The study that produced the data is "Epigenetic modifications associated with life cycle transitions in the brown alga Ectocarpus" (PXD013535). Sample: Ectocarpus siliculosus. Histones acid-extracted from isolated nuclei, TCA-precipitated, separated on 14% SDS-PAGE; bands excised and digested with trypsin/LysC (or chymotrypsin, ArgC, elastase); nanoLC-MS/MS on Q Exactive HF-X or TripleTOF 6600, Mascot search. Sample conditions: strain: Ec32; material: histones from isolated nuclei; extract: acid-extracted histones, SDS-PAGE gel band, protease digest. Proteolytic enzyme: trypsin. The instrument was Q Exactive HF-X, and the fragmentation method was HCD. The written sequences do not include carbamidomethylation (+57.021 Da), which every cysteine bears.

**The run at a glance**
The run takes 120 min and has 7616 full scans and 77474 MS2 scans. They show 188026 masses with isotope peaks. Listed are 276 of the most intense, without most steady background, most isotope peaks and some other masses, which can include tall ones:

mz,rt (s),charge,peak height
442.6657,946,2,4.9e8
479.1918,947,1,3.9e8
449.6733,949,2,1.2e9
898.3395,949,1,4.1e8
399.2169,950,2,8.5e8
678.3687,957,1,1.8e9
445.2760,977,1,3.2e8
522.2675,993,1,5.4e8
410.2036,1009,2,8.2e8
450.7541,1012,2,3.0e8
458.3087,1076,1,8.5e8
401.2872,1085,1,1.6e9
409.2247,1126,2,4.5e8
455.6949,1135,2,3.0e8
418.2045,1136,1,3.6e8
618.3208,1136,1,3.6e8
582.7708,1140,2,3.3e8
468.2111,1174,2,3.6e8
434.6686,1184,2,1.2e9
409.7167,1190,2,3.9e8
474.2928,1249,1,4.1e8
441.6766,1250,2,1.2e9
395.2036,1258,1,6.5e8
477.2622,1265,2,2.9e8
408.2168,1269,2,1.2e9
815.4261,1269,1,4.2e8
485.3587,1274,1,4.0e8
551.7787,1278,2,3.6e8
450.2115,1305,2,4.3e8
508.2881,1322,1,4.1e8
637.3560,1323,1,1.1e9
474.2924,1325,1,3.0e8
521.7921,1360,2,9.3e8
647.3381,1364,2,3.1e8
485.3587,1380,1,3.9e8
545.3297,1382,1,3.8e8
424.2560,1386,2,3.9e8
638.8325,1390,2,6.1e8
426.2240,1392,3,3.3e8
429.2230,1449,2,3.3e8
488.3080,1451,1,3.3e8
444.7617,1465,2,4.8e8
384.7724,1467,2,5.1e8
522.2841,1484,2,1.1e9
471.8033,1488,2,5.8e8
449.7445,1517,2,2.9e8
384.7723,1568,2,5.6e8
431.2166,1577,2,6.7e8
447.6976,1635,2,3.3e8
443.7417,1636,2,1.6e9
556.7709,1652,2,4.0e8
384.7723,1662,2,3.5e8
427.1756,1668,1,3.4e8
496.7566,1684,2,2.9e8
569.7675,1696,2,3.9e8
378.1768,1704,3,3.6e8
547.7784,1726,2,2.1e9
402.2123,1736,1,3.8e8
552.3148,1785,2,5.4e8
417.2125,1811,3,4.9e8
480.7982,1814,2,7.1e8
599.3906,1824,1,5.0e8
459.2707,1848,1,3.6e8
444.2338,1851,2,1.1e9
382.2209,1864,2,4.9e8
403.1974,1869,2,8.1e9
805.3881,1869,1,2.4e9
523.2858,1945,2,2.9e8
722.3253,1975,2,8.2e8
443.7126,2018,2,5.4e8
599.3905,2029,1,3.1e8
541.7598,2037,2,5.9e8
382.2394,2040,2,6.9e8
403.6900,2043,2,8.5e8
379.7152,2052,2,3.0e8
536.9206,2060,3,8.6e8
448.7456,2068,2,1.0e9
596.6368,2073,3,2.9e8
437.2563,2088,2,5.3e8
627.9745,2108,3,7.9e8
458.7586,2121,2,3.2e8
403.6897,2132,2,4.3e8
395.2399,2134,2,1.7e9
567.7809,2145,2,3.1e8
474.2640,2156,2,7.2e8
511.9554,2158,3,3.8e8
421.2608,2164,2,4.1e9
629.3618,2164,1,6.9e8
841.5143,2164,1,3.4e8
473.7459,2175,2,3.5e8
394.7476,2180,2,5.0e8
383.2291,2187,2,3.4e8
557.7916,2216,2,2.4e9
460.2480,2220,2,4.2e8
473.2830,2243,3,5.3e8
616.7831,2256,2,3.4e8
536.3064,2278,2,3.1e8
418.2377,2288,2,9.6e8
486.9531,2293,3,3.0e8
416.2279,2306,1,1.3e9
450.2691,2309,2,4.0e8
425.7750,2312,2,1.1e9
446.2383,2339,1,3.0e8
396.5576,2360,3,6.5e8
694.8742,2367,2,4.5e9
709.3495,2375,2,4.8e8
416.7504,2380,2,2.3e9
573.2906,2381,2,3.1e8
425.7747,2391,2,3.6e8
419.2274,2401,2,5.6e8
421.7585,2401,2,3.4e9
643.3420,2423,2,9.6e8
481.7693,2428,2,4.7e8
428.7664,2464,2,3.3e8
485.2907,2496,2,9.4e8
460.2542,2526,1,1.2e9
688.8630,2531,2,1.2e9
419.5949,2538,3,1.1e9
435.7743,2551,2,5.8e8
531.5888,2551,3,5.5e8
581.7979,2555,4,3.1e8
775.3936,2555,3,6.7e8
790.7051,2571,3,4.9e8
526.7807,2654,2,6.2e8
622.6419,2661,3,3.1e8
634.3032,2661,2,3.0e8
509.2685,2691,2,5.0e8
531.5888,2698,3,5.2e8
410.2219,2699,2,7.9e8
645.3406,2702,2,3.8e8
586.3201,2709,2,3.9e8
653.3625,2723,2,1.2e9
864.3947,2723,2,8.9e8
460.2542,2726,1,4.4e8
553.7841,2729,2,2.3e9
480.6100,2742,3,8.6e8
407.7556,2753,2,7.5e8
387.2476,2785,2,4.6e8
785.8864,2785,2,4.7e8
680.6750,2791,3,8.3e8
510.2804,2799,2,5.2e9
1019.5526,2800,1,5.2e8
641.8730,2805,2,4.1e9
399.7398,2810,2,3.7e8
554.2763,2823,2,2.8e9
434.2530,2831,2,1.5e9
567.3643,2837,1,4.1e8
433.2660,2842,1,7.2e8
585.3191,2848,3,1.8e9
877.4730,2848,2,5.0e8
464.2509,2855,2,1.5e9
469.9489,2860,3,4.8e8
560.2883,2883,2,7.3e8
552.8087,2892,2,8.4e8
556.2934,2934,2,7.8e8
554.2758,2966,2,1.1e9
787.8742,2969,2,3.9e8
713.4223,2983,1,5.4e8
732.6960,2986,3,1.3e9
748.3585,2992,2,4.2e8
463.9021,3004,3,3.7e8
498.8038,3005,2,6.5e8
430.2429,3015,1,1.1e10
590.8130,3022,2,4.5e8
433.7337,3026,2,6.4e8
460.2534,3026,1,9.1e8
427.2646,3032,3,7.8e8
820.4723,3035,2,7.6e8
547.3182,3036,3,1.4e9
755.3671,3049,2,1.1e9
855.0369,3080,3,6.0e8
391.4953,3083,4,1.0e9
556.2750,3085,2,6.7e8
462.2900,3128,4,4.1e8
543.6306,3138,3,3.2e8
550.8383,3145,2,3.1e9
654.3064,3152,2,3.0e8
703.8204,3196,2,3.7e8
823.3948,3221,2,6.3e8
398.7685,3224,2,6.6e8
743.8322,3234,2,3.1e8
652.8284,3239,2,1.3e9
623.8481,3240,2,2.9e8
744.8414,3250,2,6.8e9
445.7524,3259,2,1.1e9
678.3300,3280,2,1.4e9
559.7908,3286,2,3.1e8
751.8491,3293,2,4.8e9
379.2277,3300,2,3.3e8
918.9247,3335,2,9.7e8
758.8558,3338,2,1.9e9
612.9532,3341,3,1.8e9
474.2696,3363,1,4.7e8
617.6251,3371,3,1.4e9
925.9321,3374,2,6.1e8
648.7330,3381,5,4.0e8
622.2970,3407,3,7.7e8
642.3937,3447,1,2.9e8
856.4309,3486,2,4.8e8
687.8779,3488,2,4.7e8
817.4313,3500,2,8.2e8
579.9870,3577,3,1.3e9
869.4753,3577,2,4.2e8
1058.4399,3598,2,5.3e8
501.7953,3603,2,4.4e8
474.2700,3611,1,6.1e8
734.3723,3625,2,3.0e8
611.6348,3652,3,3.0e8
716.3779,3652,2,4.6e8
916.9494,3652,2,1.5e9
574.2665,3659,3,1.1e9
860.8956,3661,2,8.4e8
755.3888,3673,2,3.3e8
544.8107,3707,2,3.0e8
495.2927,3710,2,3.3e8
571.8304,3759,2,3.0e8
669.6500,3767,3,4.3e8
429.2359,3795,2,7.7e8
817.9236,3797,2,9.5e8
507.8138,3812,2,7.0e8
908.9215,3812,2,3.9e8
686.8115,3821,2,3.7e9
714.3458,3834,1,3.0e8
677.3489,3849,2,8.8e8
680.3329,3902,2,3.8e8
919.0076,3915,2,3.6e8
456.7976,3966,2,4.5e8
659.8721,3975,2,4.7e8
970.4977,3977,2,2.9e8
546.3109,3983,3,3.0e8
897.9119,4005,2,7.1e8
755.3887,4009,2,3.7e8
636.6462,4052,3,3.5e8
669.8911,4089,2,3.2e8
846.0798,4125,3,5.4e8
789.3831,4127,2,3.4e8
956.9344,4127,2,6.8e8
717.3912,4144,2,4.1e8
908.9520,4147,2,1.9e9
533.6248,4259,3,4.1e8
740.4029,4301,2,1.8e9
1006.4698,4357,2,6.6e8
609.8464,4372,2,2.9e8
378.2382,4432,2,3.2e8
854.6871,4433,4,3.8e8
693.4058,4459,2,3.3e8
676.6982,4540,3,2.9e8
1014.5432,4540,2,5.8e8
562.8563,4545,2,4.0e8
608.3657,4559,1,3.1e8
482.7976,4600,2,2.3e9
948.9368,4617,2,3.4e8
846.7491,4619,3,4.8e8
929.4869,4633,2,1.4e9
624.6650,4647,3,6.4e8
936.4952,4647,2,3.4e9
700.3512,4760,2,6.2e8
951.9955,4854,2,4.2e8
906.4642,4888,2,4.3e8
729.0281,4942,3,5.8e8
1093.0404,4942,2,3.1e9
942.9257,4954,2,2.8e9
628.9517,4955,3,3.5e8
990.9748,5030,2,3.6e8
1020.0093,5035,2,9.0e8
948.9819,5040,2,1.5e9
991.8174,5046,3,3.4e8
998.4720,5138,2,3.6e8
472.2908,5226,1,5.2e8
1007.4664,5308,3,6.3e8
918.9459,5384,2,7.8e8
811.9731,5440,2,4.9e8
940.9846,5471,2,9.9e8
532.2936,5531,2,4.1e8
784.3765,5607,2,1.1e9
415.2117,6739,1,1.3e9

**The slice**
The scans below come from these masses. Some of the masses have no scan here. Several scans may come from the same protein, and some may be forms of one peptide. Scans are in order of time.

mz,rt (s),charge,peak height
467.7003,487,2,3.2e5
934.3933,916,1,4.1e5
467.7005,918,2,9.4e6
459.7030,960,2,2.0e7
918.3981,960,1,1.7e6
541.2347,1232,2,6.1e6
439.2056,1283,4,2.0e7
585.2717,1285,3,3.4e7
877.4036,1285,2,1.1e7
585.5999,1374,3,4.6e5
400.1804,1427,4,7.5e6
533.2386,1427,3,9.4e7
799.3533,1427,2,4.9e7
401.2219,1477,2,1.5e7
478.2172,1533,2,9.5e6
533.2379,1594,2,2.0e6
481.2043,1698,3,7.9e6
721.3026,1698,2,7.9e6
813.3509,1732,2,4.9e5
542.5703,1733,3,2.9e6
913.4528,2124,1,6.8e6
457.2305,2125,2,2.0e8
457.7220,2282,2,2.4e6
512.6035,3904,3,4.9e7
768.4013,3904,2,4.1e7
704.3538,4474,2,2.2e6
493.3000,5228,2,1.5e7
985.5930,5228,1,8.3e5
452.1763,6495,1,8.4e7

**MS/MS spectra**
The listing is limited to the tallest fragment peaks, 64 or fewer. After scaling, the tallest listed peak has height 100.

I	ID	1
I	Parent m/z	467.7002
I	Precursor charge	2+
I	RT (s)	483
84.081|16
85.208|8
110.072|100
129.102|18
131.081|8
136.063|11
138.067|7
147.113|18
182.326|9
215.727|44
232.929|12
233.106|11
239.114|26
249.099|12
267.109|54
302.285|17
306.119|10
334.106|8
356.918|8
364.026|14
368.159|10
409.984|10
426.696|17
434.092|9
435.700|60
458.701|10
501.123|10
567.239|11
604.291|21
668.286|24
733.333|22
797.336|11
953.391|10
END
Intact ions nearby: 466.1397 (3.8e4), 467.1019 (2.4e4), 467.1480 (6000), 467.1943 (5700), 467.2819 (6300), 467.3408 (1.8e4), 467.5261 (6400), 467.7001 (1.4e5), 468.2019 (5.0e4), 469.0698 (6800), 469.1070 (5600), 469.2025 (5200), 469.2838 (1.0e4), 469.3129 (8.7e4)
Candidate peptides:
1. HETASM[Oxidation]DK 99%
Ions assigned:
Imm-K-NH3: 84.081
Imm-H: 110.072
y(1)-H2O: 129.102
y(1): 147.113
a(2): 239.114
b(2)-H2O: 249.099
b(2): 267.109
b(3): 368.159
prec-CH4SO^2: 435.700
prec-H2O^2: 458.701
y(5): 567.239
y(6)-CH4SO: 604.291
y(6): 668.286
y(7)-CH4SO: 733.333
y(7): 797.336

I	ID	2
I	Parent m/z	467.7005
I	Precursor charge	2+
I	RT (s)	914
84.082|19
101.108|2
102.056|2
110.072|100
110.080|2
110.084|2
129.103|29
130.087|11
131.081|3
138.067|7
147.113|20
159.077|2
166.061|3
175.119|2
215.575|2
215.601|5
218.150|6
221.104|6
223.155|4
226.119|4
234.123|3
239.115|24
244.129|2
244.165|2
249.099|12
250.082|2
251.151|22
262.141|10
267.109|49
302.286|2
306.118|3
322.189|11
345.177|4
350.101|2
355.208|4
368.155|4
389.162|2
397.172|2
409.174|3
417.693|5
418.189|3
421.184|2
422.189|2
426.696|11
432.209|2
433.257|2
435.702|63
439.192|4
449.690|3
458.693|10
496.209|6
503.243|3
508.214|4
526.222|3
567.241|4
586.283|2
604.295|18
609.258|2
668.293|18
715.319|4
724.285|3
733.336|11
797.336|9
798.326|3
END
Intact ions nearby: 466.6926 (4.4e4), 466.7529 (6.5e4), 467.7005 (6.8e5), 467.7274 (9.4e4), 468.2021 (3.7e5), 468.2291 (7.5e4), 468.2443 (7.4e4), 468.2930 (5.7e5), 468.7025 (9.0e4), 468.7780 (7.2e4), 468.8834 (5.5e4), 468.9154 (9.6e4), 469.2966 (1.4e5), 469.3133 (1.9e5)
The same precursor as scan 1, but 7 min later. Recurring here: scan 1's b(2), b(3), y(1), y(5), y(6) and y(7).
Candidate peptides:
1. HETASM[Oxidation]DK 99%
Ions assigned:
Imm-K-NH3: 84.082
Imm-K: 101.108
Imm-E: 102.056
Imm-H: 110.072
y(1)-H2O: 129.103
y(1)-NH3: 130.087
int. AS-CO: 131.081
y(1): 147.113
int. AS: 159.077
a(2): 239.115
y(2)-H2O: 244.129
b(2)-H2O: 249.099
y(2): 262.141
b(2): 267.109
y(3)-CH4SO: 345.177
int. SM[Oxidation]D: 350.101
b(3): 368.155
y(3): 409.174
b(4)-H2O: 421.184
y(4)-CH4SO: 432.209
prec-CH4SO^2: 435.702
b(4): 439.192
prec-H2O^2: 458.693
y(4): 496.209
y(5)-CH4SO: 503.243
b(5)-H2O: 508.214
b(5): 526.222
y(5): 567.241
y(6)-CH4SO: 604.295
y(6): 668.293
b(7)-CH4SO: 724.285
y(7)-CH4SO: 733.336
y(7): 797.336

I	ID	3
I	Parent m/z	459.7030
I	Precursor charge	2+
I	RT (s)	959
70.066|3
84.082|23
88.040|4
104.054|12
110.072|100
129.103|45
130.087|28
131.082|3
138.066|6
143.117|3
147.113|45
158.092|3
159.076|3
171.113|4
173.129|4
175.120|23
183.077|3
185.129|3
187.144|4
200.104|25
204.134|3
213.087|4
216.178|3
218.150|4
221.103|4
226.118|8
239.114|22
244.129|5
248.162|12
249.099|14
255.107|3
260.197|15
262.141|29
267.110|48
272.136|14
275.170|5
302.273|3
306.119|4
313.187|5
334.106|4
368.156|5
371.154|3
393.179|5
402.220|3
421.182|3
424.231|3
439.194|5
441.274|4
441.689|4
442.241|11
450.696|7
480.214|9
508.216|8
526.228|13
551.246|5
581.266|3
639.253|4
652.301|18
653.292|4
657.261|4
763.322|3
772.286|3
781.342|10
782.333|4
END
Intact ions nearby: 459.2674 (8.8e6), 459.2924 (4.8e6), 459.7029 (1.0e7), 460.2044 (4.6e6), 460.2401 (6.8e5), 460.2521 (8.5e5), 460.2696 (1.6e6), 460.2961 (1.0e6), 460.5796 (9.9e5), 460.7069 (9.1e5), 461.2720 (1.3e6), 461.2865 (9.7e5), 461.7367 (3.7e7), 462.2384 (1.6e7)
Compared with scan 1, the neutral mass is about 15.99 Da lighter. Shared peaks include scan 1's b(2), b(3) and y(1). Shifted by that mass: scan 1's y(5) to 551.246, y(6) to 652.301, y(7) to 781.342.
Candidate peptides:
1. HETASMDK 99%
Ions assigned:
Imm-K-NH3: 84.082
Imm-D: 88.040
Imm-M: 104.054
Imm-H: 110.072
y(1)-H2O: 129.103
y(1)-NH3: 130.087
int. AS-CO: 131.082
y(1): 147.113
int. AS: 159.076
a(2): 239.114
y(2)-H2O: 244.129
b(2)-H2O: 249.099
y(2): 262.141
b(2): 267.110
int. SMD: 334.106
b(3): 368.156
y(3): 393.179
b(4)-H2O: 421.182
b(4): 439.194
prec-H2O^2: 450.696
y(4): 480.214
b(5)-H2O: 508.216
b(5): 526.228
y(5): 551.246
b(6)-H2O: 639.253
y(6): 652.301
b(6): 657.261
y(7)-H2O: 763.322
b(7): 772.286
y(7): 781.342

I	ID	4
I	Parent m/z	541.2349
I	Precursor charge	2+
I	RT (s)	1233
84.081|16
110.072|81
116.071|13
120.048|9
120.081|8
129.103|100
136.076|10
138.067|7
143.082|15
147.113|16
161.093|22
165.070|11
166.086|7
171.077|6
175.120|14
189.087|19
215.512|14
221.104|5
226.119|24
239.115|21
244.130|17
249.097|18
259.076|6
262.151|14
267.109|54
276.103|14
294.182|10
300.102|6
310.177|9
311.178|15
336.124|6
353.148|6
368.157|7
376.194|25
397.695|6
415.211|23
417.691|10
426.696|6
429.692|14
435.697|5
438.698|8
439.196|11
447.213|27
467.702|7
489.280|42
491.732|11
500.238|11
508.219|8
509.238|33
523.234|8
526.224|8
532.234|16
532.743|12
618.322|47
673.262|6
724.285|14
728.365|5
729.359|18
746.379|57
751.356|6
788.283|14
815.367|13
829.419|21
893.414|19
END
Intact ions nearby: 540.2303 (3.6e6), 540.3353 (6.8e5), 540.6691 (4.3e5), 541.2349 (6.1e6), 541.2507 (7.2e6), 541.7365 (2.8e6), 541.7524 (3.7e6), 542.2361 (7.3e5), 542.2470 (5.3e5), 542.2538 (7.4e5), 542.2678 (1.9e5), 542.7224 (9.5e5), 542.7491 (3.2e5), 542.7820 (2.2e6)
Compared with scan 2, the neutral mass is about 147.07 Da heavier. The peaks in common include scan 2's b(2), b(3), b(4) and b(5). Moved by the same mass: scan 2's y(1) to 294.182 (y(2) here), y(6) to 815.367 (y(7) here).
Candidate peptides:
1. HETASM[Oxidation]DKF 99%
Ions assigned:
Imm-K-NH3: 84.081
Imm-H: 110.072
Imm-F: 120.081
y(1): 166.086
a(2): 239.115
b(2)-H2O: 249.097
b(2): 267.109
y(2): 294.182
b(3): 368.157
b(4): 439.196
b(5)-H2O: 508.219
prec-CH4SO^2: 509.238
b(5): 526.224
prec-H2O^2: 532.234
b(6): 673.262
b(7): 788.283
y(7): 815.367

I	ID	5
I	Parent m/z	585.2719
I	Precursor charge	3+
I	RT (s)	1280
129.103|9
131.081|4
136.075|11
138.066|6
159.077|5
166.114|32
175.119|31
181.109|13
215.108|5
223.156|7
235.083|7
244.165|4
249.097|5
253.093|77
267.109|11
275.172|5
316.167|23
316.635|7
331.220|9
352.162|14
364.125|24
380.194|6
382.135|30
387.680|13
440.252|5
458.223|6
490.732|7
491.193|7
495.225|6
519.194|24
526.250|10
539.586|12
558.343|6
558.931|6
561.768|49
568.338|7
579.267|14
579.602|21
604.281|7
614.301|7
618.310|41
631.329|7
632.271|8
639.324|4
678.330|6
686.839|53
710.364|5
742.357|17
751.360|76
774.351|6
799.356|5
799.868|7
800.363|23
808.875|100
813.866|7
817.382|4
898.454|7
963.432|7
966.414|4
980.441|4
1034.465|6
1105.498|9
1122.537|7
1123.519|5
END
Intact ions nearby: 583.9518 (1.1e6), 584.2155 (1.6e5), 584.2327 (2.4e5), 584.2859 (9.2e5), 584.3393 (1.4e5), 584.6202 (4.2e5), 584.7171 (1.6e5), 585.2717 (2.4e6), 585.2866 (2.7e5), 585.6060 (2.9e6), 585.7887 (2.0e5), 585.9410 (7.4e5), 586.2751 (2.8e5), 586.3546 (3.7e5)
Candidate peptides:
1. HDEHIAAYGEGNERR 99%
Ions assigned:
Imm-Y: 136.075
y(2)^2: 166.114
y(1): 175.119
b(2)-H2O: 235.083
int. EH-H2O: 249.097
b(2): 253.093
int. EH: 267.109
y(5)^2: 316.167
y(2): 331.220
b(6)^2: 352.162
b(3)-H2O: 364.125
int. EHI: 380.194
b(3): 382.135
b(7)^2: 387.680
y(8)^2: 490.732
b(4): 519.194
y(9)^2: 526.250
y(14)^3: 539.586
y(10)^2: 561.768
prec-H2O^3: 579.267
prec-NH3^3: 579.602
y(5)-NH3: 614.301
y(11)^2: 618.310
y(5): 631.329
y(12)-NH3^2: 678.330
y(12)^2: 686.839
y(6)-H2O: 742.357
y(13)^2: 751.360
b(7): 774.351
y(14)-H2O^2: 799.868
y(7)-NH3: 800.363
y(14)^2: 808.875
y(8)-NH3: 963.432
y(9)-NH3: 1034.465
y(10)-NH3: 1105.498
y(10): 1122.537

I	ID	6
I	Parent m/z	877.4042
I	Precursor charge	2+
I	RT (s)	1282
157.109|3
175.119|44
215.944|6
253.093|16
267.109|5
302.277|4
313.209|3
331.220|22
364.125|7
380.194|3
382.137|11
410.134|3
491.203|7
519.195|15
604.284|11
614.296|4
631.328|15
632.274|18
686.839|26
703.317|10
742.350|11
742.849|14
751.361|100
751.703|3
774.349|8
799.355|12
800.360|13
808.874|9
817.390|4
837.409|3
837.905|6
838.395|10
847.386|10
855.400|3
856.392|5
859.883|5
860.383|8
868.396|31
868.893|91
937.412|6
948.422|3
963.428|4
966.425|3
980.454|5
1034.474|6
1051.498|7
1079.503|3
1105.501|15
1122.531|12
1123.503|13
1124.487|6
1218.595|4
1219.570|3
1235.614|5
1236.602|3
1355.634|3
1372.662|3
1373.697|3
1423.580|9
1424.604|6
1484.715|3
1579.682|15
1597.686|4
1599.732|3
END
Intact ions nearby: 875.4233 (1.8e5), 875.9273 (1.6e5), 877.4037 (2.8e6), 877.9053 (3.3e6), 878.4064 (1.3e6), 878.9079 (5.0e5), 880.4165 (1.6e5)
Same neutral mass as scan 5, in a different charge state and at about the same time. The peaks in common include that scan's b(7), y(1), y(2), y(5), y(10), y(12)^2, y(13)^2 and y(14)^2.
Candidate peptides:
1. HDEHIAAYGEGNERR 99%
Ions assigned:
y(1)-H2O: 157.109
y(1): 175.119
b(2): 253.093
int. EH: 267.109
y(2)-H2O: 313.209
y(2): 331.220
b(3)-H2O: 364.125
int. EHI: 380.194
b(3): 382.137
a(4): 491.203
b(4): 519.195
a(5): 604.284
y(5)-NH3: 614.296
y(5): 631.328
b(5): 632.274
y(12)^2: 686.839
b(6): 703.317
y(13)-NH3^2: 742.849
y(13)^2: 751.361
b(7): 774.349
y(7)-NH3: 800.360
y(14)^2: 808.874
y(7): 817.390
prec-H2O^2: 868.396
prec-NH3^2: 868.893
b(8): 937.412
y(8)-NH3: 963.428
y(8): 980.454
y(9)-NH3: 1034.474
y(9): 1051.498
y(10)-NH3: 1105.501
y(10): 1122.531
y(11)-NH3: 1218.595
y(11): 1235.614
y(12)-NH3: 1355.634
y(12): 1372.662
b(13): 1423.580
b(14): 1579.682

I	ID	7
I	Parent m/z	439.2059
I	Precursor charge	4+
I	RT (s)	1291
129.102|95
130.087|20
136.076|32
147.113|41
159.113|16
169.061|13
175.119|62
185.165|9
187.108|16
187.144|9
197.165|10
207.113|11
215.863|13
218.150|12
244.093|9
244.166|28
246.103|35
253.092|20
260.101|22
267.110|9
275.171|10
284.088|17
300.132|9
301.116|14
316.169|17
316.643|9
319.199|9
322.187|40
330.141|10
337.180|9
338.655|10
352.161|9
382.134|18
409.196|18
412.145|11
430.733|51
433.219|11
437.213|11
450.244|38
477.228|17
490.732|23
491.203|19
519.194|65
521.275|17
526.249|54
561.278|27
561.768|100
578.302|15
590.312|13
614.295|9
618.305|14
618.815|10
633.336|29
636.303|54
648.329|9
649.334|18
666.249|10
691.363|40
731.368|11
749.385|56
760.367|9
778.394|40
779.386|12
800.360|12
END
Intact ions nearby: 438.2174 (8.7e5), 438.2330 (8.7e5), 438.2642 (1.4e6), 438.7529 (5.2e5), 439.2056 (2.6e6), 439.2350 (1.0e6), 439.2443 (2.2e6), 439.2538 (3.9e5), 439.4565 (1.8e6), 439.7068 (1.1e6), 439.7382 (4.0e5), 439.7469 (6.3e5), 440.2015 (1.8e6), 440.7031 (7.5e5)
Same neutral mass as scan 5, at another charge and at about the same time. The peaks in common include scan 5's b(4), b(6)^2, y(1), y(5)^2, y(8)^2, y(9)^2, y(10)^2 and y(11)^2.
Candidate peptides:
1. HDEHIAAYGEGNERR 99%
Ions assigned:
Imm-Y: 136.076
y(1): 175.119
int. GEG: 244.093
b(2): 253.092
b(4)^2: 260.101
int. EGN: 301.116
y(5)^2: 316.169
b(5)^2: 316.643
int. HIA: 322.187
b(6)^2: 352.161
b(3): 382.134
y(7)^2: 409.196
y(8)^2: 490.732
a(4): 491.203
b(4): 519.194
y(9)^2: 526.249
y(10)^2: 561.768
y(5)-NH3: 614.295
y(11)^2: 618.305
y(6): 760.367
y(7)-NH3: 800.360
Probably mixed in: KLDAMTAK, charge 2, m/z 439.24; its peaks: y(1) 147.113, y(2) 218.150, y(3) 319.199, y(5) 521.275, y(6) 636.303, y(7) 749.385

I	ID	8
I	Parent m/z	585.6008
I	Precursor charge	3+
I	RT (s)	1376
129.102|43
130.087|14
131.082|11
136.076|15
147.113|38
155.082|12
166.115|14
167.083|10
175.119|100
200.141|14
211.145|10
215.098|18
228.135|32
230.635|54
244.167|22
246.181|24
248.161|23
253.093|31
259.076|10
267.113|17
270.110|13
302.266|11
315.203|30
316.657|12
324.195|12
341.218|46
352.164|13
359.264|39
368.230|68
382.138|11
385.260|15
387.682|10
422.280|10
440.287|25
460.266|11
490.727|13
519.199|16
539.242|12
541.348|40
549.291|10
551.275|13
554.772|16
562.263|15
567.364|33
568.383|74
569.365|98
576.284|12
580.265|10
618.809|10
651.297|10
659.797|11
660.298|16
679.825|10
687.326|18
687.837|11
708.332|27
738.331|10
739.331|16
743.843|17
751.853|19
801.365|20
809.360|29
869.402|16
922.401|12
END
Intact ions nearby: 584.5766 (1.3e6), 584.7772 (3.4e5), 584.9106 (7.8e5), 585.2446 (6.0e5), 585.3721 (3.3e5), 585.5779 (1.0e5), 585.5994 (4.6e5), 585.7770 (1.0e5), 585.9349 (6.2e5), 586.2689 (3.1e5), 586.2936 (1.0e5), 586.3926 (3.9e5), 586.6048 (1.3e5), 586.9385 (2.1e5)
Compared with scan 7, the neutral mass is about 0.99 Da heavier. Recurring here: scan 7's b(2), b(3), b(4), b(6)^2 and y(1). Shifted by that mass, divided by the ion's charge: scan 7's y(5)^2 to 316.657, y(10)^2 to 562.263, y(11)^2 to 618.809.
Candidate peptides:
1. HDEHIAAYGEGN[Deamidated]ERR 99%
Ions assigned:
Imm-Y: 136.076
y(2)^2: 166.115
y(1): 175.119
y(3)^2: 230.635
b(2): 253.093
y(5)^2: 316.657
b(6)^2: 352.164
b(3): 382.138
b(7)^2: 387.682
y(3): 460.266
b(4): 519.199
y(10)^2: 562.263
y(11)^2: 618.809
y(12)^2: 687.326
y(13)^2: 751.853
y(7)-NH3: 801.365
y(14)^2: 809.360

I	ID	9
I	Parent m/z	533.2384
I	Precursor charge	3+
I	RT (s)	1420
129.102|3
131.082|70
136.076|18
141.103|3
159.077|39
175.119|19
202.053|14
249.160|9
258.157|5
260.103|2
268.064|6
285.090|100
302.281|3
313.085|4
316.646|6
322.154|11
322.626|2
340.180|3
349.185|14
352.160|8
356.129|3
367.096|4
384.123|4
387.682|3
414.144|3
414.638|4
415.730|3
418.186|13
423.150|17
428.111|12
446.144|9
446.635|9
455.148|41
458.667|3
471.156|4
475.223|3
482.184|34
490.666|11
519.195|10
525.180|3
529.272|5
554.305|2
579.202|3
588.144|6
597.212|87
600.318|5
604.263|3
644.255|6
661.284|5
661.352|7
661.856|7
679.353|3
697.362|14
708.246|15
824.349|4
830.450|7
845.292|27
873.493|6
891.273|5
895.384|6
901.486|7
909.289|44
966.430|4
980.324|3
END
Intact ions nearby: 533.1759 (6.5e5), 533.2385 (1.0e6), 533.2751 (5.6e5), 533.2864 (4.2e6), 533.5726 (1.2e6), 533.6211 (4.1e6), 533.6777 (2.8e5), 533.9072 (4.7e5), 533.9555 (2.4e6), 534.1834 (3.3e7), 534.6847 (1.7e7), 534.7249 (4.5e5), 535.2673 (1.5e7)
Relative to scan 6, this peptide measures about 156.10 Da lighter. Shared peaks include that scan's b(4) and y(1). Moved by the same mass: that scan's y(5) to 475.223 (y(4) here), y(7) to 661.284 (y(6) here), y(8) to 824.349 (y(7) here), y(9) to 895.384 (y(8) here), y(10) to 966.430 (y(9) here).
Candidate peptides:
1. HDEHIAAYGEGNER 90%
Ions assigned:
Imm-Y: 136.076
y(1): 175.119
b(4)^2: 260.103
b(5)^2: 316.646
b(6)^2: 352.160
b(7)^2: 387.682
y(4): 475.223
b(4): 519.195
y(5): 604.263
y(6)-NH3: 644.255
y(6): 661.284
y(7): 824.349
y(8): 895.384
y(9): 966.430

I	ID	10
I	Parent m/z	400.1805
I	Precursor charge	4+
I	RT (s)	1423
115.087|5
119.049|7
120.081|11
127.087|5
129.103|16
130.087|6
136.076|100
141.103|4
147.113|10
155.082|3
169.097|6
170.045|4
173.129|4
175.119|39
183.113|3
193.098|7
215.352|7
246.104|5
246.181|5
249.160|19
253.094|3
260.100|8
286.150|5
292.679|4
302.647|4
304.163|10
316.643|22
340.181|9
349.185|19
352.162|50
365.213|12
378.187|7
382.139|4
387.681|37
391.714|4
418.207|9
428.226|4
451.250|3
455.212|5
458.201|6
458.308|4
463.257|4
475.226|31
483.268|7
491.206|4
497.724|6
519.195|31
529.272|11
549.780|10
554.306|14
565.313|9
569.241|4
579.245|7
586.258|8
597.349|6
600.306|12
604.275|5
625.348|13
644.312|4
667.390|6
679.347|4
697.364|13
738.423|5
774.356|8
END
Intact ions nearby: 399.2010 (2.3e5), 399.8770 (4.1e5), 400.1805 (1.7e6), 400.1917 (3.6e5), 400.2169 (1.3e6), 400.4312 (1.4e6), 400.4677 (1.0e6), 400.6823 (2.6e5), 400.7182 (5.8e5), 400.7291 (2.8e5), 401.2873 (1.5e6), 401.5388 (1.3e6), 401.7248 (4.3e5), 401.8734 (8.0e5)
Same neutral mass as scan 9, at another charge and at about the same time. Recurring here: scan 9's b(4), b(4)^2, b(5)^2, b(6)^2, b(7)^2, y(1), y(4) and y(5).
Candidate peptides:
1. HDEHIAAYGEGNER 99%
Ions assigned:
Imm-Y: 136.076
y(1): 175.119
b(2): 253.094
b(4)^2: 260.100
y(2)-H2O: 286.150
y(2): 304.163
b(5)^2: 316.643
b(6)^2: 352.162
b(3): 382.139
b(7)^2: 387.681
y(3): 418.207
y(4)-NH3: 458.201
y(4): 475.226
b(9)^2: 497.724
b(4): 519.195
y(5)-H2O: 586.258
y(5): 604.275
b(7): 774.356

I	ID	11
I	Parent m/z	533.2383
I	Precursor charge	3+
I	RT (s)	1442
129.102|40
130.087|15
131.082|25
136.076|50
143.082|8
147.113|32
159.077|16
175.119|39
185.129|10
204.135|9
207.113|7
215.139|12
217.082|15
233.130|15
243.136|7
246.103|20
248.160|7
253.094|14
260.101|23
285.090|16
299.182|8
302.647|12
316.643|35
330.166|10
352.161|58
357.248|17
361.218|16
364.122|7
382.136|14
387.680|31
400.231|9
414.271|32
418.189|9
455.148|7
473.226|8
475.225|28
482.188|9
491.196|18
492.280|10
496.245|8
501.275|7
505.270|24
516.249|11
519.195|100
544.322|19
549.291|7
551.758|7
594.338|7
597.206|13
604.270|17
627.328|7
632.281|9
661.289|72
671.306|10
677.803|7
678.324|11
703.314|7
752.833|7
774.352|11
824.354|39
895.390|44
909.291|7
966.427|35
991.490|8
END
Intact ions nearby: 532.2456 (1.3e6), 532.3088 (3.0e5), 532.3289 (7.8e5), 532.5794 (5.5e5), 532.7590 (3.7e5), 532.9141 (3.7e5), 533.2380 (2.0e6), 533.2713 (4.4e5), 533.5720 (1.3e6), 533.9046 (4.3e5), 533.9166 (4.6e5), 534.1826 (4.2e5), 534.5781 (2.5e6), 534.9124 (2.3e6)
The same neutral mass as scan 10, at another charge and at about the same time. The peaks in common include scan 10's b(4)^2, b(5)^2, b(6)^2, b(7), b(7)^2, y(1), y(4) and y(5).
Candidate peptides:
1. HDEHIAAYGEGNER 99%
Ions assigned:
Imm-Y: 136.076
int. AA: 143.082
y(1): 175.119
int. IA: 185.129
b(2): 253.094
b(4)^2: 260.101
b(5)^2: 316.643
b(6)^2: 352.161
b(3)-H2O: 364.122
b(3): 382.136
b(7)^2: 387.680
y(4): 475.225
a(4): 491.196
b(4): 519.195
y(5): 604.270
b(5): 632.281
y(6): 661.289
b(6): 703.314
b(7): 774.352
y(7): 824.354
y(8): 895.390
y(9): 966.427

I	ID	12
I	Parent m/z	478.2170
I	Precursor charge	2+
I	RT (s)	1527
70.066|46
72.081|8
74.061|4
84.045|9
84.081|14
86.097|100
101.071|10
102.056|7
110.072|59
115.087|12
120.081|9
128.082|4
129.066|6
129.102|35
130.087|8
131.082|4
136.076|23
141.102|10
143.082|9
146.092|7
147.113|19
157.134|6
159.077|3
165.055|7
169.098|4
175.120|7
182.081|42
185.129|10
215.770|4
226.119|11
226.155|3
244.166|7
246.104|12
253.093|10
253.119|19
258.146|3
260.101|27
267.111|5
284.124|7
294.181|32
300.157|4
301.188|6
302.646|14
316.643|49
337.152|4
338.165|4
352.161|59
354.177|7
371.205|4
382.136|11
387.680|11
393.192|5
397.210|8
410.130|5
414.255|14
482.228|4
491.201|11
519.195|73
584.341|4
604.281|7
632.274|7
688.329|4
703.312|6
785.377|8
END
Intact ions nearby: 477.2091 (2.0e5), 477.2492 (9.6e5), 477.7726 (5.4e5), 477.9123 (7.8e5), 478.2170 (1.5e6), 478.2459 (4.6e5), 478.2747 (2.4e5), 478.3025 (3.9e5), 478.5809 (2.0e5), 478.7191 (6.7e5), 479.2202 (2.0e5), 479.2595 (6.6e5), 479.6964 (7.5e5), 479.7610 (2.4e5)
Relative to scan 10, this peptide measures about 642.27 Da lighter. Recurring here: scan 10's b(2), b(3), b(4), b(4)^2, b(5)^2, b(6)^2 and b(7)^2.
Candidate peptides:
1. HDEHIAAY 98%
Ions assigned:
Imm-E-H2O: 84.045
Imm-L/I: 86.097
Imm-E: 102.056
Imm-H: 110.072
int. AA-CO: 115.087
Imm-Y: 136.076
int. AA: 143.082
int. IA-CO: 157.134
y(1): 182.081
int. IA: 185.129
b(2): 253.093
y(2): 253.119
b(4)^2: 260.101
int. EH: 267.111
b(5)^2: 316.643
b(6)^2: 352.161
b(3): 382.136
b(7)^2: 387.680
a(4): 491.201
b(4): 519.195
a(5): 604.281
b(5): 632.274
b(6): 703.312

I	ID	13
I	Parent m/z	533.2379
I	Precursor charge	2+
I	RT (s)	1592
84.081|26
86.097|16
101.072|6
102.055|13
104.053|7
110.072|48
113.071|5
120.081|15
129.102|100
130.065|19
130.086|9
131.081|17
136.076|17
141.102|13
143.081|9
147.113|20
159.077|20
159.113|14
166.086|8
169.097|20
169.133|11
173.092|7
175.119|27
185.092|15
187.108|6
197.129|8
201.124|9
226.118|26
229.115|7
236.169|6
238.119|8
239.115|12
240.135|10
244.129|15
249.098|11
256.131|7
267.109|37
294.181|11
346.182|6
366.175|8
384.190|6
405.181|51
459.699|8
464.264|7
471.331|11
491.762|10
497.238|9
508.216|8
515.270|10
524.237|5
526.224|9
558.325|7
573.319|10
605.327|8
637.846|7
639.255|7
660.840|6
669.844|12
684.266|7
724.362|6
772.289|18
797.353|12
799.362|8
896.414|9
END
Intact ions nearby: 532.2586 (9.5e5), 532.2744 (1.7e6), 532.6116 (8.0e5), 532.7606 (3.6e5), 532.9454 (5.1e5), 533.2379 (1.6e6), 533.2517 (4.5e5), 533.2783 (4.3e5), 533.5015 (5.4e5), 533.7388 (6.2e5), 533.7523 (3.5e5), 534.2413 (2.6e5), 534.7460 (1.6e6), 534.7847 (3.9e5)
Against scan 4, this peptide measures about 15.99 Da lighter. Shared peaks include scan 4's b(2), b(5), y(1) and y(2). Moved by the same mass: that scan's b(7) to 772.289, y(7) to 799.362.
Candidate peptides:
1. HETASMDKF 95%
Ions assigned:
Imm-K-NH3: 84.081
Imm-E: 102.055
Imm-M: 104.053
Imm-H: 110.072
Imm-F: 120.081
y(1): 166.086
a(2): 239.115
b(2)-H2O: 249.098
b(2): 267.109
y(2): 294.181
b(5)-H2O: 508.216
prec-H2O^2: 524.237
b(5): 526.224
b(6)-H2O: 639.255
b(7): 772.289
y(7): 799.362

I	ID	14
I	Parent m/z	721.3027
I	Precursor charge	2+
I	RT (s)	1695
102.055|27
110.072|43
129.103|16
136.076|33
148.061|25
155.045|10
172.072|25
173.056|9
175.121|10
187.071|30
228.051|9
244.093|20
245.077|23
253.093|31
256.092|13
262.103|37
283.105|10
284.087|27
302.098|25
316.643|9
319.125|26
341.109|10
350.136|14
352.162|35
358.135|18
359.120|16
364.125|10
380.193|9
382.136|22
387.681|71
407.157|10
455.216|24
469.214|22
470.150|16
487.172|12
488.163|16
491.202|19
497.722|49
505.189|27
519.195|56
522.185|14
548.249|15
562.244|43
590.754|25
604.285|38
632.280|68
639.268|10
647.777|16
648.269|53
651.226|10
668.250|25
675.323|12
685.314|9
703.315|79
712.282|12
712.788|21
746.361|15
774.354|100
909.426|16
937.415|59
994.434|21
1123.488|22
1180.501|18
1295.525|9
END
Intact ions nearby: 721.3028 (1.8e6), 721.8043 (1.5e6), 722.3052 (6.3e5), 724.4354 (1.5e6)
Relative to scan 10, the neutral mass is about 156.10 Da lighter. Shared peaks include scan 10's b(2), b(3), b(4), b(6)^2, b(7), b(7)^2 and b(9)^2. Moved by the same mass: scan 10's y(2) to 148.061 (y(1) here), y(3) to 262.103 (y(2) here), y(4) to 319.125 (y(3) here).
Candidate peptides:
1. HDEHIAAYGEGNE 99%
Ions assigned:
Imm-E: 102.055
Imm-H: 110.072
Imm-Y: 136.076
y(1): 148.061
int. GN: 172.072
int. GE: 187.071
y(2)-H2O: 244.093
y(2)-NH3: 245.077
b(2): 253.093
y(2): 262.103
y(3)-NH3: 302.098
y(3): 319.125
int. YGE: 350.136
b(6)^2: 352.162
int. GEGN: 358.135
b(3)-H2O: 364.125
int. EHI: 380.193
b(3): 382.136
b(7)^2: 387.681
int. YGEG: 407.157
b(8)^2: 469.214
y(5)-NH3: 488.163
a(4): 491.202
b(9)^2: 497.722
y(5): 505.189
b(4): 519.195
b(10)^2: 562.244
b(11)^2: 590.754
a(5): 604.285
b(5): 632.280
b(12)-NH3^2: 639.268
b(12)^2: 647.777
y(6)-NH3: 651.226
y(6): 668.250
a(6): 675.323
b(6): 703.315
prec-NH3^2: 712.788
a(7): 746.361
b(7): 774.354
a(8): 909.426
b(8): 937.415
b(9): 994.434
b(10): 1123.488
b(11): 1180.501

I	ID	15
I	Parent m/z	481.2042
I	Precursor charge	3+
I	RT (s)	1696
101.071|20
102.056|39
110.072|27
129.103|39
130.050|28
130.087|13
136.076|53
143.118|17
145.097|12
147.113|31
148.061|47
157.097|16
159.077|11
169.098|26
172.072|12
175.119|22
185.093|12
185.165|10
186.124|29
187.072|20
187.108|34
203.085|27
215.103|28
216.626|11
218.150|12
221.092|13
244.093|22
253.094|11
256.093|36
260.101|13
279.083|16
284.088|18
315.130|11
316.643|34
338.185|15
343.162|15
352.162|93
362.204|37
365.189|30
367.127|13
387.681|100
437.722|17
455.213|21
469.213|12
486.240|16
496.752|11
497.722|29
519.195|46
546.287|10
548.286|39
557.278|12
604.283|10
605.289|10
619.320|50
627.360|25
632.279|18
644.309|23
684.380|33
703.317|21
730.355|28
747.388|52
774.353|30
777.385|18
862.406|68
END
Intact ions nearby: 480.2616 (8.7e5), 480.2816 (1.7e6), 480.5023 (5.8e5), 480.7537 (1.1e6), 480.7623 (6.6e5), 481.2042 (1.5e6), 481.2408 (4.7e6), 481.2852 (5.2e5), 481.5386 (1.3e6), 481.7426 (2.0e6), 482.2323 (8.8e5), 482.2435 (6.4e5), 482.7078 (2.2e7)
The same neutral mass as scan 14, in a different charge state and at about the same time. Shared peaks include that scan's b(5), b(6), b(6)^2, b(7), b(7)^2, b(8)^2, b(9)^2 and y(1).
Candidate peptides:
1. HDEHIAAYGEGNE 99%
Ions assigned:
Imm-E: 102.056
Imm-H: 110.072
y(1)-H2O: 130.050
Imm-Y: 136.076
y(1): 148.061
y(2)-H2O: 244.093
b(2): 253.094
b(4)^2: 260.101
b(5)^2: 316.643
b(6)^2: 352.162
b(7)^2: 387.681
b(8)^2: 469.213
b(9)^2: 497.722
b(4): 519.195
a(5): 604.283
b(5): 632.279
b(6): 703.317
b(7): 774.353

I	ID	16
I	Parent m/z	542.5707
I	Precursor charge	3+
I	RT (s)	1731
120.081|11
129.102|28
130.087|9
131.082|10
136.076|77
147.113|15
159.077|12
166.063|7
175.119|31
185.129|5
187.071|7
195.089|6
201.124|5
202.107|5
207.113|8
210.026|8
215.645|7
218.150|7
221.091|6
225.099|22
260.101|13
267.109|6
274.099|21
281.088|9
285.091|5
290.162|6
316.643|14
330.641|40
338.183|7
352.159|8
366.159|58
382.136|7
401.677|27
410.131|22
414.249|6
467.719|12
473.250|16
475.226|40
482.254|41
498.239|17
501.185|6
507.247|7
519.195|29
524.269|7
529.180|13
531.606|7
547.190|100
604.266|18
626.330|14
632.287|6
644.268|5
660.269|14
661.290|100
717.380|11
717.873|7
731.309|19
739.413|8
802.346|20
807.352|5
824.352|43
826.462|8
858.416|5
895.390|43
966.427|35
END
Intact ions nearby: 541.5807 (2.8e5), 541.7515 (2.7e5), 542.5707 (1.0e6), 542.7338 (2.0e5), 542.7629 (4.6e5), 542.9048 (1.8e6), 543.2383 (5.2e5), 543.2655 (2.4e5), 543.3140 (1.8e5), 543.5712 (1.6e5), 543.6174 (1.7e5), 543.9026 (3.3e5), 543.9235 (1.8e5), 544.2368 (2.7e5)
Compared with scan 9, this peptide measures about 28.00 Da heavier. Shared peaks include scan 9's y(1), y(4), y(5), y(6), y(7), y(8) and y(9). Shifted by that mass, divided by the ion's charge: that scan's b(4) to 547.190, b(4)^2 to 274.099, b(5)^2 to 330.641, b(6)^2 to 366.159, b(7)^2 to 401.677.
Candidate peptides:
1. [Formyl]-HDEHIAAYGEGNER 85%
Ions assigned:
Imm-Y: 136.076
int. GE-CO: 159.077
b(1): 166.063
y(1): 175.119
int. IA: 185.129
int. GE: 187.071
int. YG: 221.091
int. EH: 267.109
b(4)^2: 274.099
b(2): 281.088
b(5)^2: 330.641
b(6)^2: 366.159
a(3): 382.136
b(7)^2: 401.677
b(3): 410.131
y(4): 475.226
a(4): 519.195
b(4)-H2O: 529.180
b(4): 547.190
y(5): 604.266
y(6)-NH3: 644.268
b(5): 660.269
y(6): 661.290
b(6): 731.309
b(7): 802.346
y(7): 824.352
y(8): 895.390
y(9): 966.427

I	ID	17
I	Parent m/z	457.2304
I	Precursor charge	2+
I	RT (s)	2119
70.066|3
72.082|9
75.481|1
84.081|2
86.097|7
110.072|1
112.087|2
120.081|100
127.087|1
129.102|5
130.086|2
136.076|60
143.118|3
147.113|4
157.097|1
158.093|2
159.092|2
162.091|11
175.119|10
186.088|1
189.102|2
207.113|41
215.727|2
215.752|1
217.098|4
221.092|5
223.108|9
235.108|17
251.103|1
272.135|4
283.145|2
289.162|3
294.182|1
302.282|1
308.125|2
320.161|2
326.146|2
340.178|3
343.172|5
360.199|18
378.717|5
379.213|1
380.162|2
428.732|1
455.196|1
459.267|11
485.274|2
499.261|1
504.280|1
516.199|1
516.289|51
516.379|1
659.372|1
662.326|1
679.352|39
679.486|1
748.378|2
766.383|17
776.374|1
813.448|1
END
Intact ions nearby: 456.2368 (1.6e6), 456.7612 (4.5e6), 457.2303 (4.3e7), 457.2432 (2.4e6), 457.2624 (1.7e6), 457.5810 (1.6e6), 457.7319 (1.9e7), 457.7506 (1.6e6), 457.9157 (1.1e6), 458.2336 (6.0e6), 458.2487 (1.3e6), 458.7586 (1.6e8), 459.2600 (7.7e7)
Candidate peptides:
1. FSYGVANR 99%
Ions assigned:
Imm-V: 72.082
Imm-R-NH3: 112.087
Imm-F: 120.081
int. GV-CO: 129.102
Imm-Y: 136.076
int. GV: 157.097
y(1)-NH3: 158.093
y(1): 175.119
int. AN: 186.088
a(2): 207.113
b(2)-H2O: 217.098
int. YG: 221.092
int. SY-CO: 223.108
b(2): 235.108
int. SY: 251.103
y(2)-NH3: 272.135
y(2): 289.162
int. SYG: 308.125
int. YGV: 320.161
y(6)^2: 340.178
y(3)-NH3: 343.172
y(3): 360.199
b(3)-H2O: 380.162
b(4): 455.196
y(4): 459.267
y(5)-NH3: 499.261
y(5): 516.289
y(6)-NH3: 662.326
y(6): 679.352
y(7)-H2O: 748.378
y(7): 766.383

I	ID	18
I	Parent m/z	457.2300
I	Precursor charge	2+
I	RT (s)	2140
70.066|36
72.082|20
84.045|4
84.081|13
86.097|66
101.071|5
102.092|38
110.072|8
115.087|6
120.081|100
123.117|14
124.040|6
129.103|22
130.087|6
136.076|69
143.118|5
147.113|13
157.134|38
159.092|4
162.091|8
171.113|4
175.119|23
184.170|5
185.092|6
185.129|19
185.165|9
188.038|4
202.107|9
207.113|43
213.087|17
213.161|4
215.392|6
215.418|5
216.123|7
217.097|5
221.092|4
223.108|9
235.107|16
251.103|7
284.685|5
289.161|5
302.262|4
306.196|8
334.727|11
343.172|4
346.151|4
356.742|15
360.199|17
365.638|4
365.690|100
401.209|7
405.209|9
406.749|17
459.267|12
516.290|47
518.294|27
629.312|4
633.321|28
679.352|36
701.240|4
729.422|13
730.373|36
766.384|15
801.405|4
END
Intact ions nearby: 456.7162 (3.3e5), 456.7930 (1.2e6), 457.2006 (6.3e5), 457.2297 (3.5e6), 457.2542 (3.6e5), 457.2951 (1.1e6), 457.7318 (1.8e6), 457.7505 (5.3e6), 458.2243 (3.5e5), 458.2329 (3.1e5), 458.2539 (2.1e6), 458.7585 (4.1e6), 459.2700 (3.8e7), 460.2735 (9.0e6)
Same precursor as scan 17 and at about the same time. Shared peaks include scan 17's b(2), y(1), y(2), y(3), y(4), y(5), y(6) and y(7).
Candidate peptides:
1. FSYGVANR 99%
Ions assigned:
Imm-V: 72.082
Imm-F: 120.081
Imm-Y: 136.076
y(1): 175.119
a(2): 207.113
b(2)-H2O: 217.097
b(2): 235.107
y(2): 289.161
y(3)-NH3: 343.172
y(3): 360.199
y(4): 459.267
y(5): 516.290
y(6): 679.352
y(7): 766.384
Probably mixed in: IAPDLTER, charge 2, m/z 457.75; its peaks: b(2) 185.129, y(3) 405.209, y(4) 518.294, y(5) 633.321, y(6) 730.373, y(7) 801.405

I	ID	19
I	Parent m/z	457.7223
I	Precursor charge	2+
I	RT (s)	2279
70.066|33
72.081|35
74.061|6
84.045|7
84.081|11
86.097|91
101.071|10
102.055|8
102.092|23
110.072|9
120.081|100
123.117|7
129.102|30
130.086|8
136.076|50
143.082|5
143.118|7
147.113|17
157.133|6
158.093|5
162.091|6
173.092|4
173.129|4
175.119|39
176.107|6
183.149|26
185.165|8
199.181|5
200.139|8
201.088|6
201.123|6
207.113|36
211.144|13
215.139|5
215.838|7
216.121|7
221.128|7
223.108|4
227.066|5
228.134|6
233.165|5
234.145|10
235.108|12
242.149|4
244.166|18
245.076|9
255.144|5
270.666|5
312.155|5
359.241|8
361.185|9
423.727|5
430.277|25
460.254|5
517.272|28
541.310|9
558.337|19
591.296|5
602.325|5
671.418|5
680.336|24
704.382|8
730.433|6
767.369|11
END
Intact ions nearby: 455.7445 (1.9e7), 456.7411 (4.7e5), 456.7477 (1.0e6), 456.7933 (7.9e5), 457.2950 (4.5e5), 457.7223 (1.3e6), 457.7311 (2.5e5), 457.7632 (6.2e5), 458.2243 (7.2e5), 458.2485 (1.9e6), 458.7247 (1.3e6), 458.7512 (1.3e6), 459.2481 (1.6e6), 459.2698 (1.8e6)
Against scan 17, the neutral mass is about 0.98 Da heavier. Shared peaks include scan 17's b(2) and y(1). Shifted by that mass: scan 17's y(3) to 361.185, y(4) to 460.254, y(5) to 517.272, y(6) to 680.336, y(7) to 767.369.
Candidate peptides:
1. FSYGVAN[Deamidated]R 98%
Ions assigned:
Imm-V: 72.081
Imm-F: 120.081
Imm-Y: 136.076
y(1)-NH3: 158.093
y(1): 175.119
a(2): 207.113
int. GVA: 228.134
b(2): 235.108
y(3): 361.185
y(4): 460.254
y(5): 517.272
y(6): 680.336
y(7): 767.369

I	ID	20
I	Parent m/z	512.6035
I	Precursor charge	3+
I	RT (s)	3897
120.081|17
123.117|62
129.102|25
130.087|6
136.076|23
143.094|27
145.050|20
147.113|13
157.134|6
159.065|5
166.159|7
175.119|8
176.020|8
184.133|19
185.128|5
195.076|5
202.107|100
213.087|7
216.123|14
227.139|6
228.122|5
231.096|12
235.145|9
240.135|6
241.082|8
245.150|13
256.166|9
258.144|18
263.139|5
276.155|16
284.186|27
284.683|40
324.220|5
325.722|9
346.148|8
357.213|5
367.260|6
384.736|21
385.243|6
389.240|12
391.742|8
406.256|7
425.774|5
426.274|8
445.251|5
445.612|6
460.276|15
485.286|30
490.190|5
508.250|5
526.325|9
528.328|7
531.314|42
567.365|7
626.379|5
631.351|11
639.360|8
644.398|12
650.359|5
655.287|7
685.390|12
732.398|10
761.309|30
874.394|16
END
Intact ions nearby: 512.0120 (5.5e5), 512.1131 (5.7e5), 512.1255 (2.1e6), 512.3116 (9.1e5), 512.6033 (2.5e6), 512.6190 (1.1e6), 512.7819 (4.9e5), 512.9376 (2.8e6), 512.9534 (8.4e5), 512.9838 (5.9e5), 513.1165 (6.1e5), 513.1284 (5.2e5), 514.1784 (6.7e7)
Candidate peptides:
1. EEGGYKDIIAAIEK 99%
Ions assigned:
y(1)-H2O: 129.102
y(1)-NH3: 130.087
Imm-Y: 136.076
y(1): 147.113
a(2): 231.096
b(2)-H2O: 241.082
int. IAA: 256.166
y(2)-H2O: 258.144
y(2): 276.155
int. KDI: 357.213
y(3): 389.240
y(4): 460.276
y(5): 531.314
y(12)^2: 639.360
y(6): 644.398
b(7)-H2O: 761.309
b(8)-H2O: 874.394

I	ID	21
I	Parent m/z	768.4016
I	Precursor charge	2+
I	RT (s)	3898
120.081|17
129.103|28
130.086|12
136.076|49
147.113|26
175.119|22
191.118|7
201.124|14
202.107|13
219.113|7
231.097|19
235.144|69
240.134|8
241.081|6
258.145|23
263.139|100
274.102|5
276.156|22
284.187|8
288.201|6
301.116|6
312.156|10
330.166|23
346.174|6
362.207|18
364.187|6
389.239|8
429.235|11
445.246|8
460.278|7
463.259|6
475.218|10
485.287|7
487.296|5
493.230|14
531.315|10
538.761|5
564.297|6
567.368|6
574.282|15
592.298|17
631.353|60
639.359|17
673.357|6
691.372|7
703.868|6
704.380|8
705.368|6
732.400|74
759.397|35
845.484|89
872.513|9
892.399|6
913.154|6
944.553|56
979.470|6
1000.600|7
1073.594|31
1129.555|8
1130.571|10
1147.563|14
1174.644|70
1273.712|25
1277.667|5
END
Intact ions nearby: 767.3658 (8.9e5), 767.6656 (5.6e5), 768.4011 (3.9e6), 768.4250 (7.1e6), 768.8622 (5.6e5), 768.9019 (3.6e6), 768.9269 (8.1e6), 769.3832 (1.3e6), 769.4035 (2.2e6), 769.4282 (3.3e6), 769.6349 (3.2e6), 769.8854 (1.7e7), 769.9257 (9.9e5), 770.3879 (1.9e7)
Same neutral mass as scan 20, in a different charge state and at about the same time. Recurring here: that scan's y(1), y(2), y(3), y(4), y(5) and y(12)^2.
Candidate peptides:
1. EEGGYKDIIAAIEK 99%
Ions assigned:
y(1)-H2O: 129.103
y(1)-NH3: 130.086
Imm-Y: 136.076
y(1): 147.113
a(2): 231.097
b(2)-H2O: 241.081
y(2)-H2O: 258.145
y(2): 276.156
y(3): 389.239
y(4): 460.278
y(5): 531.315
b(10)^2: 538.761
b(11)^2: 574.282
y(12)^2: 639.359
y(13)^2: 703.868
prec-H2O^2: 759.397
y(8): 872.513
b(8): 892.399
y(9): 1000.600
b(11)-H2O: 1129.555
b(11): 1147.563
Probably mixed in: VYVTEVLTGSQAIR, charge 2, m/z 768.43; its peaks: y(1) 175.119, b(2) 263.139, y(2) 288.201, b(3) 362.207, y(4) 487.296, b(5) 592.298, y(6) 631.353, y(7) 732.400, y(8) 845.484, y(9) 944.553, y(10) 1073.594, y(11) 1174.644, y(12) 1273.712

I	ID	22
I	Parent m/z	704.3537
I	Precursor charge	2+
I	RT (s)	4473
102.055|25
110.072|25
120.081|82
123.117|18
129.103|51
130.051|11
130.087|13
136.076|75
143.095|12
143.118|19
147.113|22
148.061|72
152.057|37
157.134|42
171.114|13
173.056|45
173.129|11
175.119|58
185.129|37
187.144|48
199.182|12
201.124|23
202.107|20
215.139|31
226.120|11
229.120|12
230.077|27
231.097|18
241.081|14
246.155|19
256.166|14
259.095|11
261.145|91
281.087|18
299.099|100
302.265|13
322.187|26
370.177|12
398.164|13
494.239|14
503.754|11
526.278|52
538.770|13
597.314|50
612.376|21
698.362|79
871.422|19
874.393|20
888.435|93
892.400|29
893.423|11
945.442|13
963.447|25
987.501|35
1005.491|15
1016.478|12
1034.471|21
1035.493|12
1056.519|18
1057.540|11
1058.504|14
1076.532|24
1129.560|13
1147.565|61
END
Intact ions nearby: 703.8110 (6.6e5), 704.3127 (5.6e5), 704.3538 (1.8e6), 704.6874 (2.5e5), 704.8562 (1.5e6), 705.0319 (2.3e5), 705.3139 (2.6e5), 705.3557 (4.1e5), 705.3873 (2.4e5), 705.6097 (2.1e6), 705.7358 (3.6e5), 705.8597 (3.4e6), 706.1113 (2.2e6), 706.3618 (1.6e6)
Compared with scan 21, this peptide measures about 128.10 Da lighter. Recurring here: scan 21's b(8), b(10)^2 and b(11). Shifted by that mass: scan 21's y(2) to 148.061 (y(1) here), y(3) to 261.145 (y(2) here).
Candidate peptides:
1. EEGGYKDIIAAIE 99%
Ions assigned:
a(1): 102.055
y(1)-H2O: 130.051
Imm-Y: 136.076
y(1): 148.061
a(2): 231.097
b(2)-H2O: 241.081
int. IAA: 256.166
b(2): 259.095
y(2): 261.145
b(9)-H2O^2: 494.239
b(10)^2: 538.770
b(8)-H2O: 874.393
b(8): 892.400
b(9): 1005.491
b(10)-H2O: 1058.504
b(10): 1076.532
b(11)-H2O: 1129.560
b(11): 1147.565

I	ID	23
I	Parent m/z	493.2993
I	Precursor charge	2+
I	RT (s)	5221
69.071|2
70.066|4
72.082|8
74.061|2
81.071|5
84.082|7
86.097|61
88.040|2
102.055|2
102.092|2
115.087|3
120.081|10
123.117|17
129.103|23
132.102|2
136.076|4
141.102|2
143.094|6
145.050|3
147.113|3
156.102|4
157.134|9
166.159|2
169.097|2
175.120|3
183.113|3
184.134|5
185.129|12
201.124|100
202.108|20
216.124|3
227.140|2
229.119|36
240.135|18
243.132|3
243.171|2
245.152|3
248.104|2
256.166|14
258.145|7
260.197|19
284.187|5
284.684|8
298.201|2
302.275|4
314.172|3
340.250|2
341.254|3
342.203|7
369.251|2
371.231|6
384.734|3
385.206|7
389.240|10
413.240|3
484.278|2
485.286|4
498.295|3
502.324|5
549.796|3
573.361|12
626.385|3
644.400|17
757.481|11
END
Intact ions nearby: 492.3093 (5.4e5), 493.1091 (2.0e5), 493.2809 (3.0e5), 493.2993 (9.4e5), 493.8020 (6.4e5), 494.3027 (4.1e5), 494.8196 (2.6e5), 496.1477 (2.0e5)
Candidate peptides:
1. DIIAAIEKL 99%
Ions assigned:
Imm-K-NH3: 84.082
Imm-L/I: 86.097
a(1): 88.040
Imm-E: 102.055
y(1): 132.102
int. IA-CO: 157.134
int. IA: 185.129
a(2): 201.124
b(2): 229.119
int. EK-H2O: 240.135
int. IE: 243.132
y(2)-NH3: 243.171
int. IAA: 256.166
int. EK: 258.145
y(2): 260.197
int. AIE: 314.172
b(3): 342.203
int. IIAA: 369.251
y(3)-H2O: 371.231
int. AAIE: 385.206
y(3): 389.240
b(4): 413.240
b(5): 484.278
y(4): 502.324
y(5): 573.361
y(6)-H2O: 626.385
y(6): 644.400
y(7): 757.481

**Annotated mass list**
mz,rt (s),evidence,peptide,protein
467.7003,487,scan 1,HETASM[Oxidation]DK,Glutamine synthetase (D7FPA6)
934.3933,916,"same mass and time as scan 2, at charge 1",HETASM[Oxidation]DK,Glutamine synthetase (D7FPA6)
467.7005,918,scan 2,HETASM[Oxidation]DK,Glutamine synthetase (D7FPA6)
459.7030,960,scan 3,HETASMDK,Glutamine synthetase (D7FPA6)
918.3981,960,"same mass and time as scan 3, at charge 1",HETASMDK,Glutamine synthetase (D7FPA6)
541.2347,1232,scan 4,HETASM[Oxidation]DKF,Glutamine synthetase (D7FPA6)
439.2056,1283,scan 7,HDEHIAAYGEGNERR,Glutamine synthetase (D7FPA6)
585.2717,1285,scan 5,HDEHIAAYGEGNERR,Glutamine synthetase (D7FPA6)
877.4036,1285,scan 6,HDEHIAAYGEGNERR,Glutamine synthetase (D7FPA6)
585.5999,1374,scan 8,HDEHIAAYGEGN[Deamidated]ERR,Glutamine synthetase (D7FPA6)
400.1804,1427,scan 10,HDEHIAAYGEGNER,Glutamine synthetase (D7FPA6)
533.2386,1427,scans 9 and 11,HDEHIAAYGEGNER,Glutamine synthetase (D7FPA6)
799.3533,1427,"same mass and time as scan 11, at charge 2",HDEHIAAYGEGNER,Glutamine synthetase (D7FPA6)
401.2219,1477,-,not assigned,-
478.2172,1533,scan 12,HDEHIAAY,Glutamine synthetase (D7FPA6)
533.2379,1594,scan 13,HETASMDKF,Glutamine synthetase (D7FPA6)
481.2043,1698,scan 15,HDEHIAAYGEGNE,Glutamine synthetase (D7FPA6)
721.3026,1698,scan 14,HDEHIAAYGEGNE,Glutamine synthetase (D7FPA6)
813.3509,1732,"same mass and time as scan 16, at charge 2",[Formyl]-HDEHIAAYGEGNER,Glutamine synthetase (D7FPA6)
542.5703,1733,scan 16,[Formyl]-HDEHIAAYGEGNER,Glutamine synthetase (D7FPA6)
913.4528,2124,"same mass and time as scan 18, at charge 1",FSYGVANR,Glutamine synthetase (D7FPA6)
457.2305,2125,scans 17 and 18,FSYGVANR,Glutamine synthetase (D7FPA6)
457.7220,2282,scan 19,FSYGVAN[Deamidated]R,Glutamine synthetase (D7FPA6)
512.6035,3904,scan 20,EEGGYKDIIAAIEK,Glutamine synthetase (D7FPA6)
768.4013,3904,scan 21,EEGGYKDIIAAIEK,Glutamine synthetase (D7FPA6)
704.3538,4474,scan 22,EEGGYKDIIAAIE,Glutamine synthetase (D7FPA6)
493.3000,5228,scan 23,DIIAAIEKL,Glutamine synthetase (D7FPA6)
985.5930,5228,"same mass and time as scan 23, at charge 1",DIIAAIEKL,Glutamine synthetase (D7FPA6)
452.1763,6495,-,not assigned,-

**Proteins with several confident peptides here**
- Scans 1, 2, 3, 4, 5, 6, 7, 8, 9, 10, 11, 12, 13, 14, 15, 16, 17, 18, 19, 20, 21, 22 and 23: 10 peptides of Glutamine synthetase (Esi_0188_0004, D7FPA6). These scans cover residues 269-283, 287-301 and 306-321 of its 363 residues.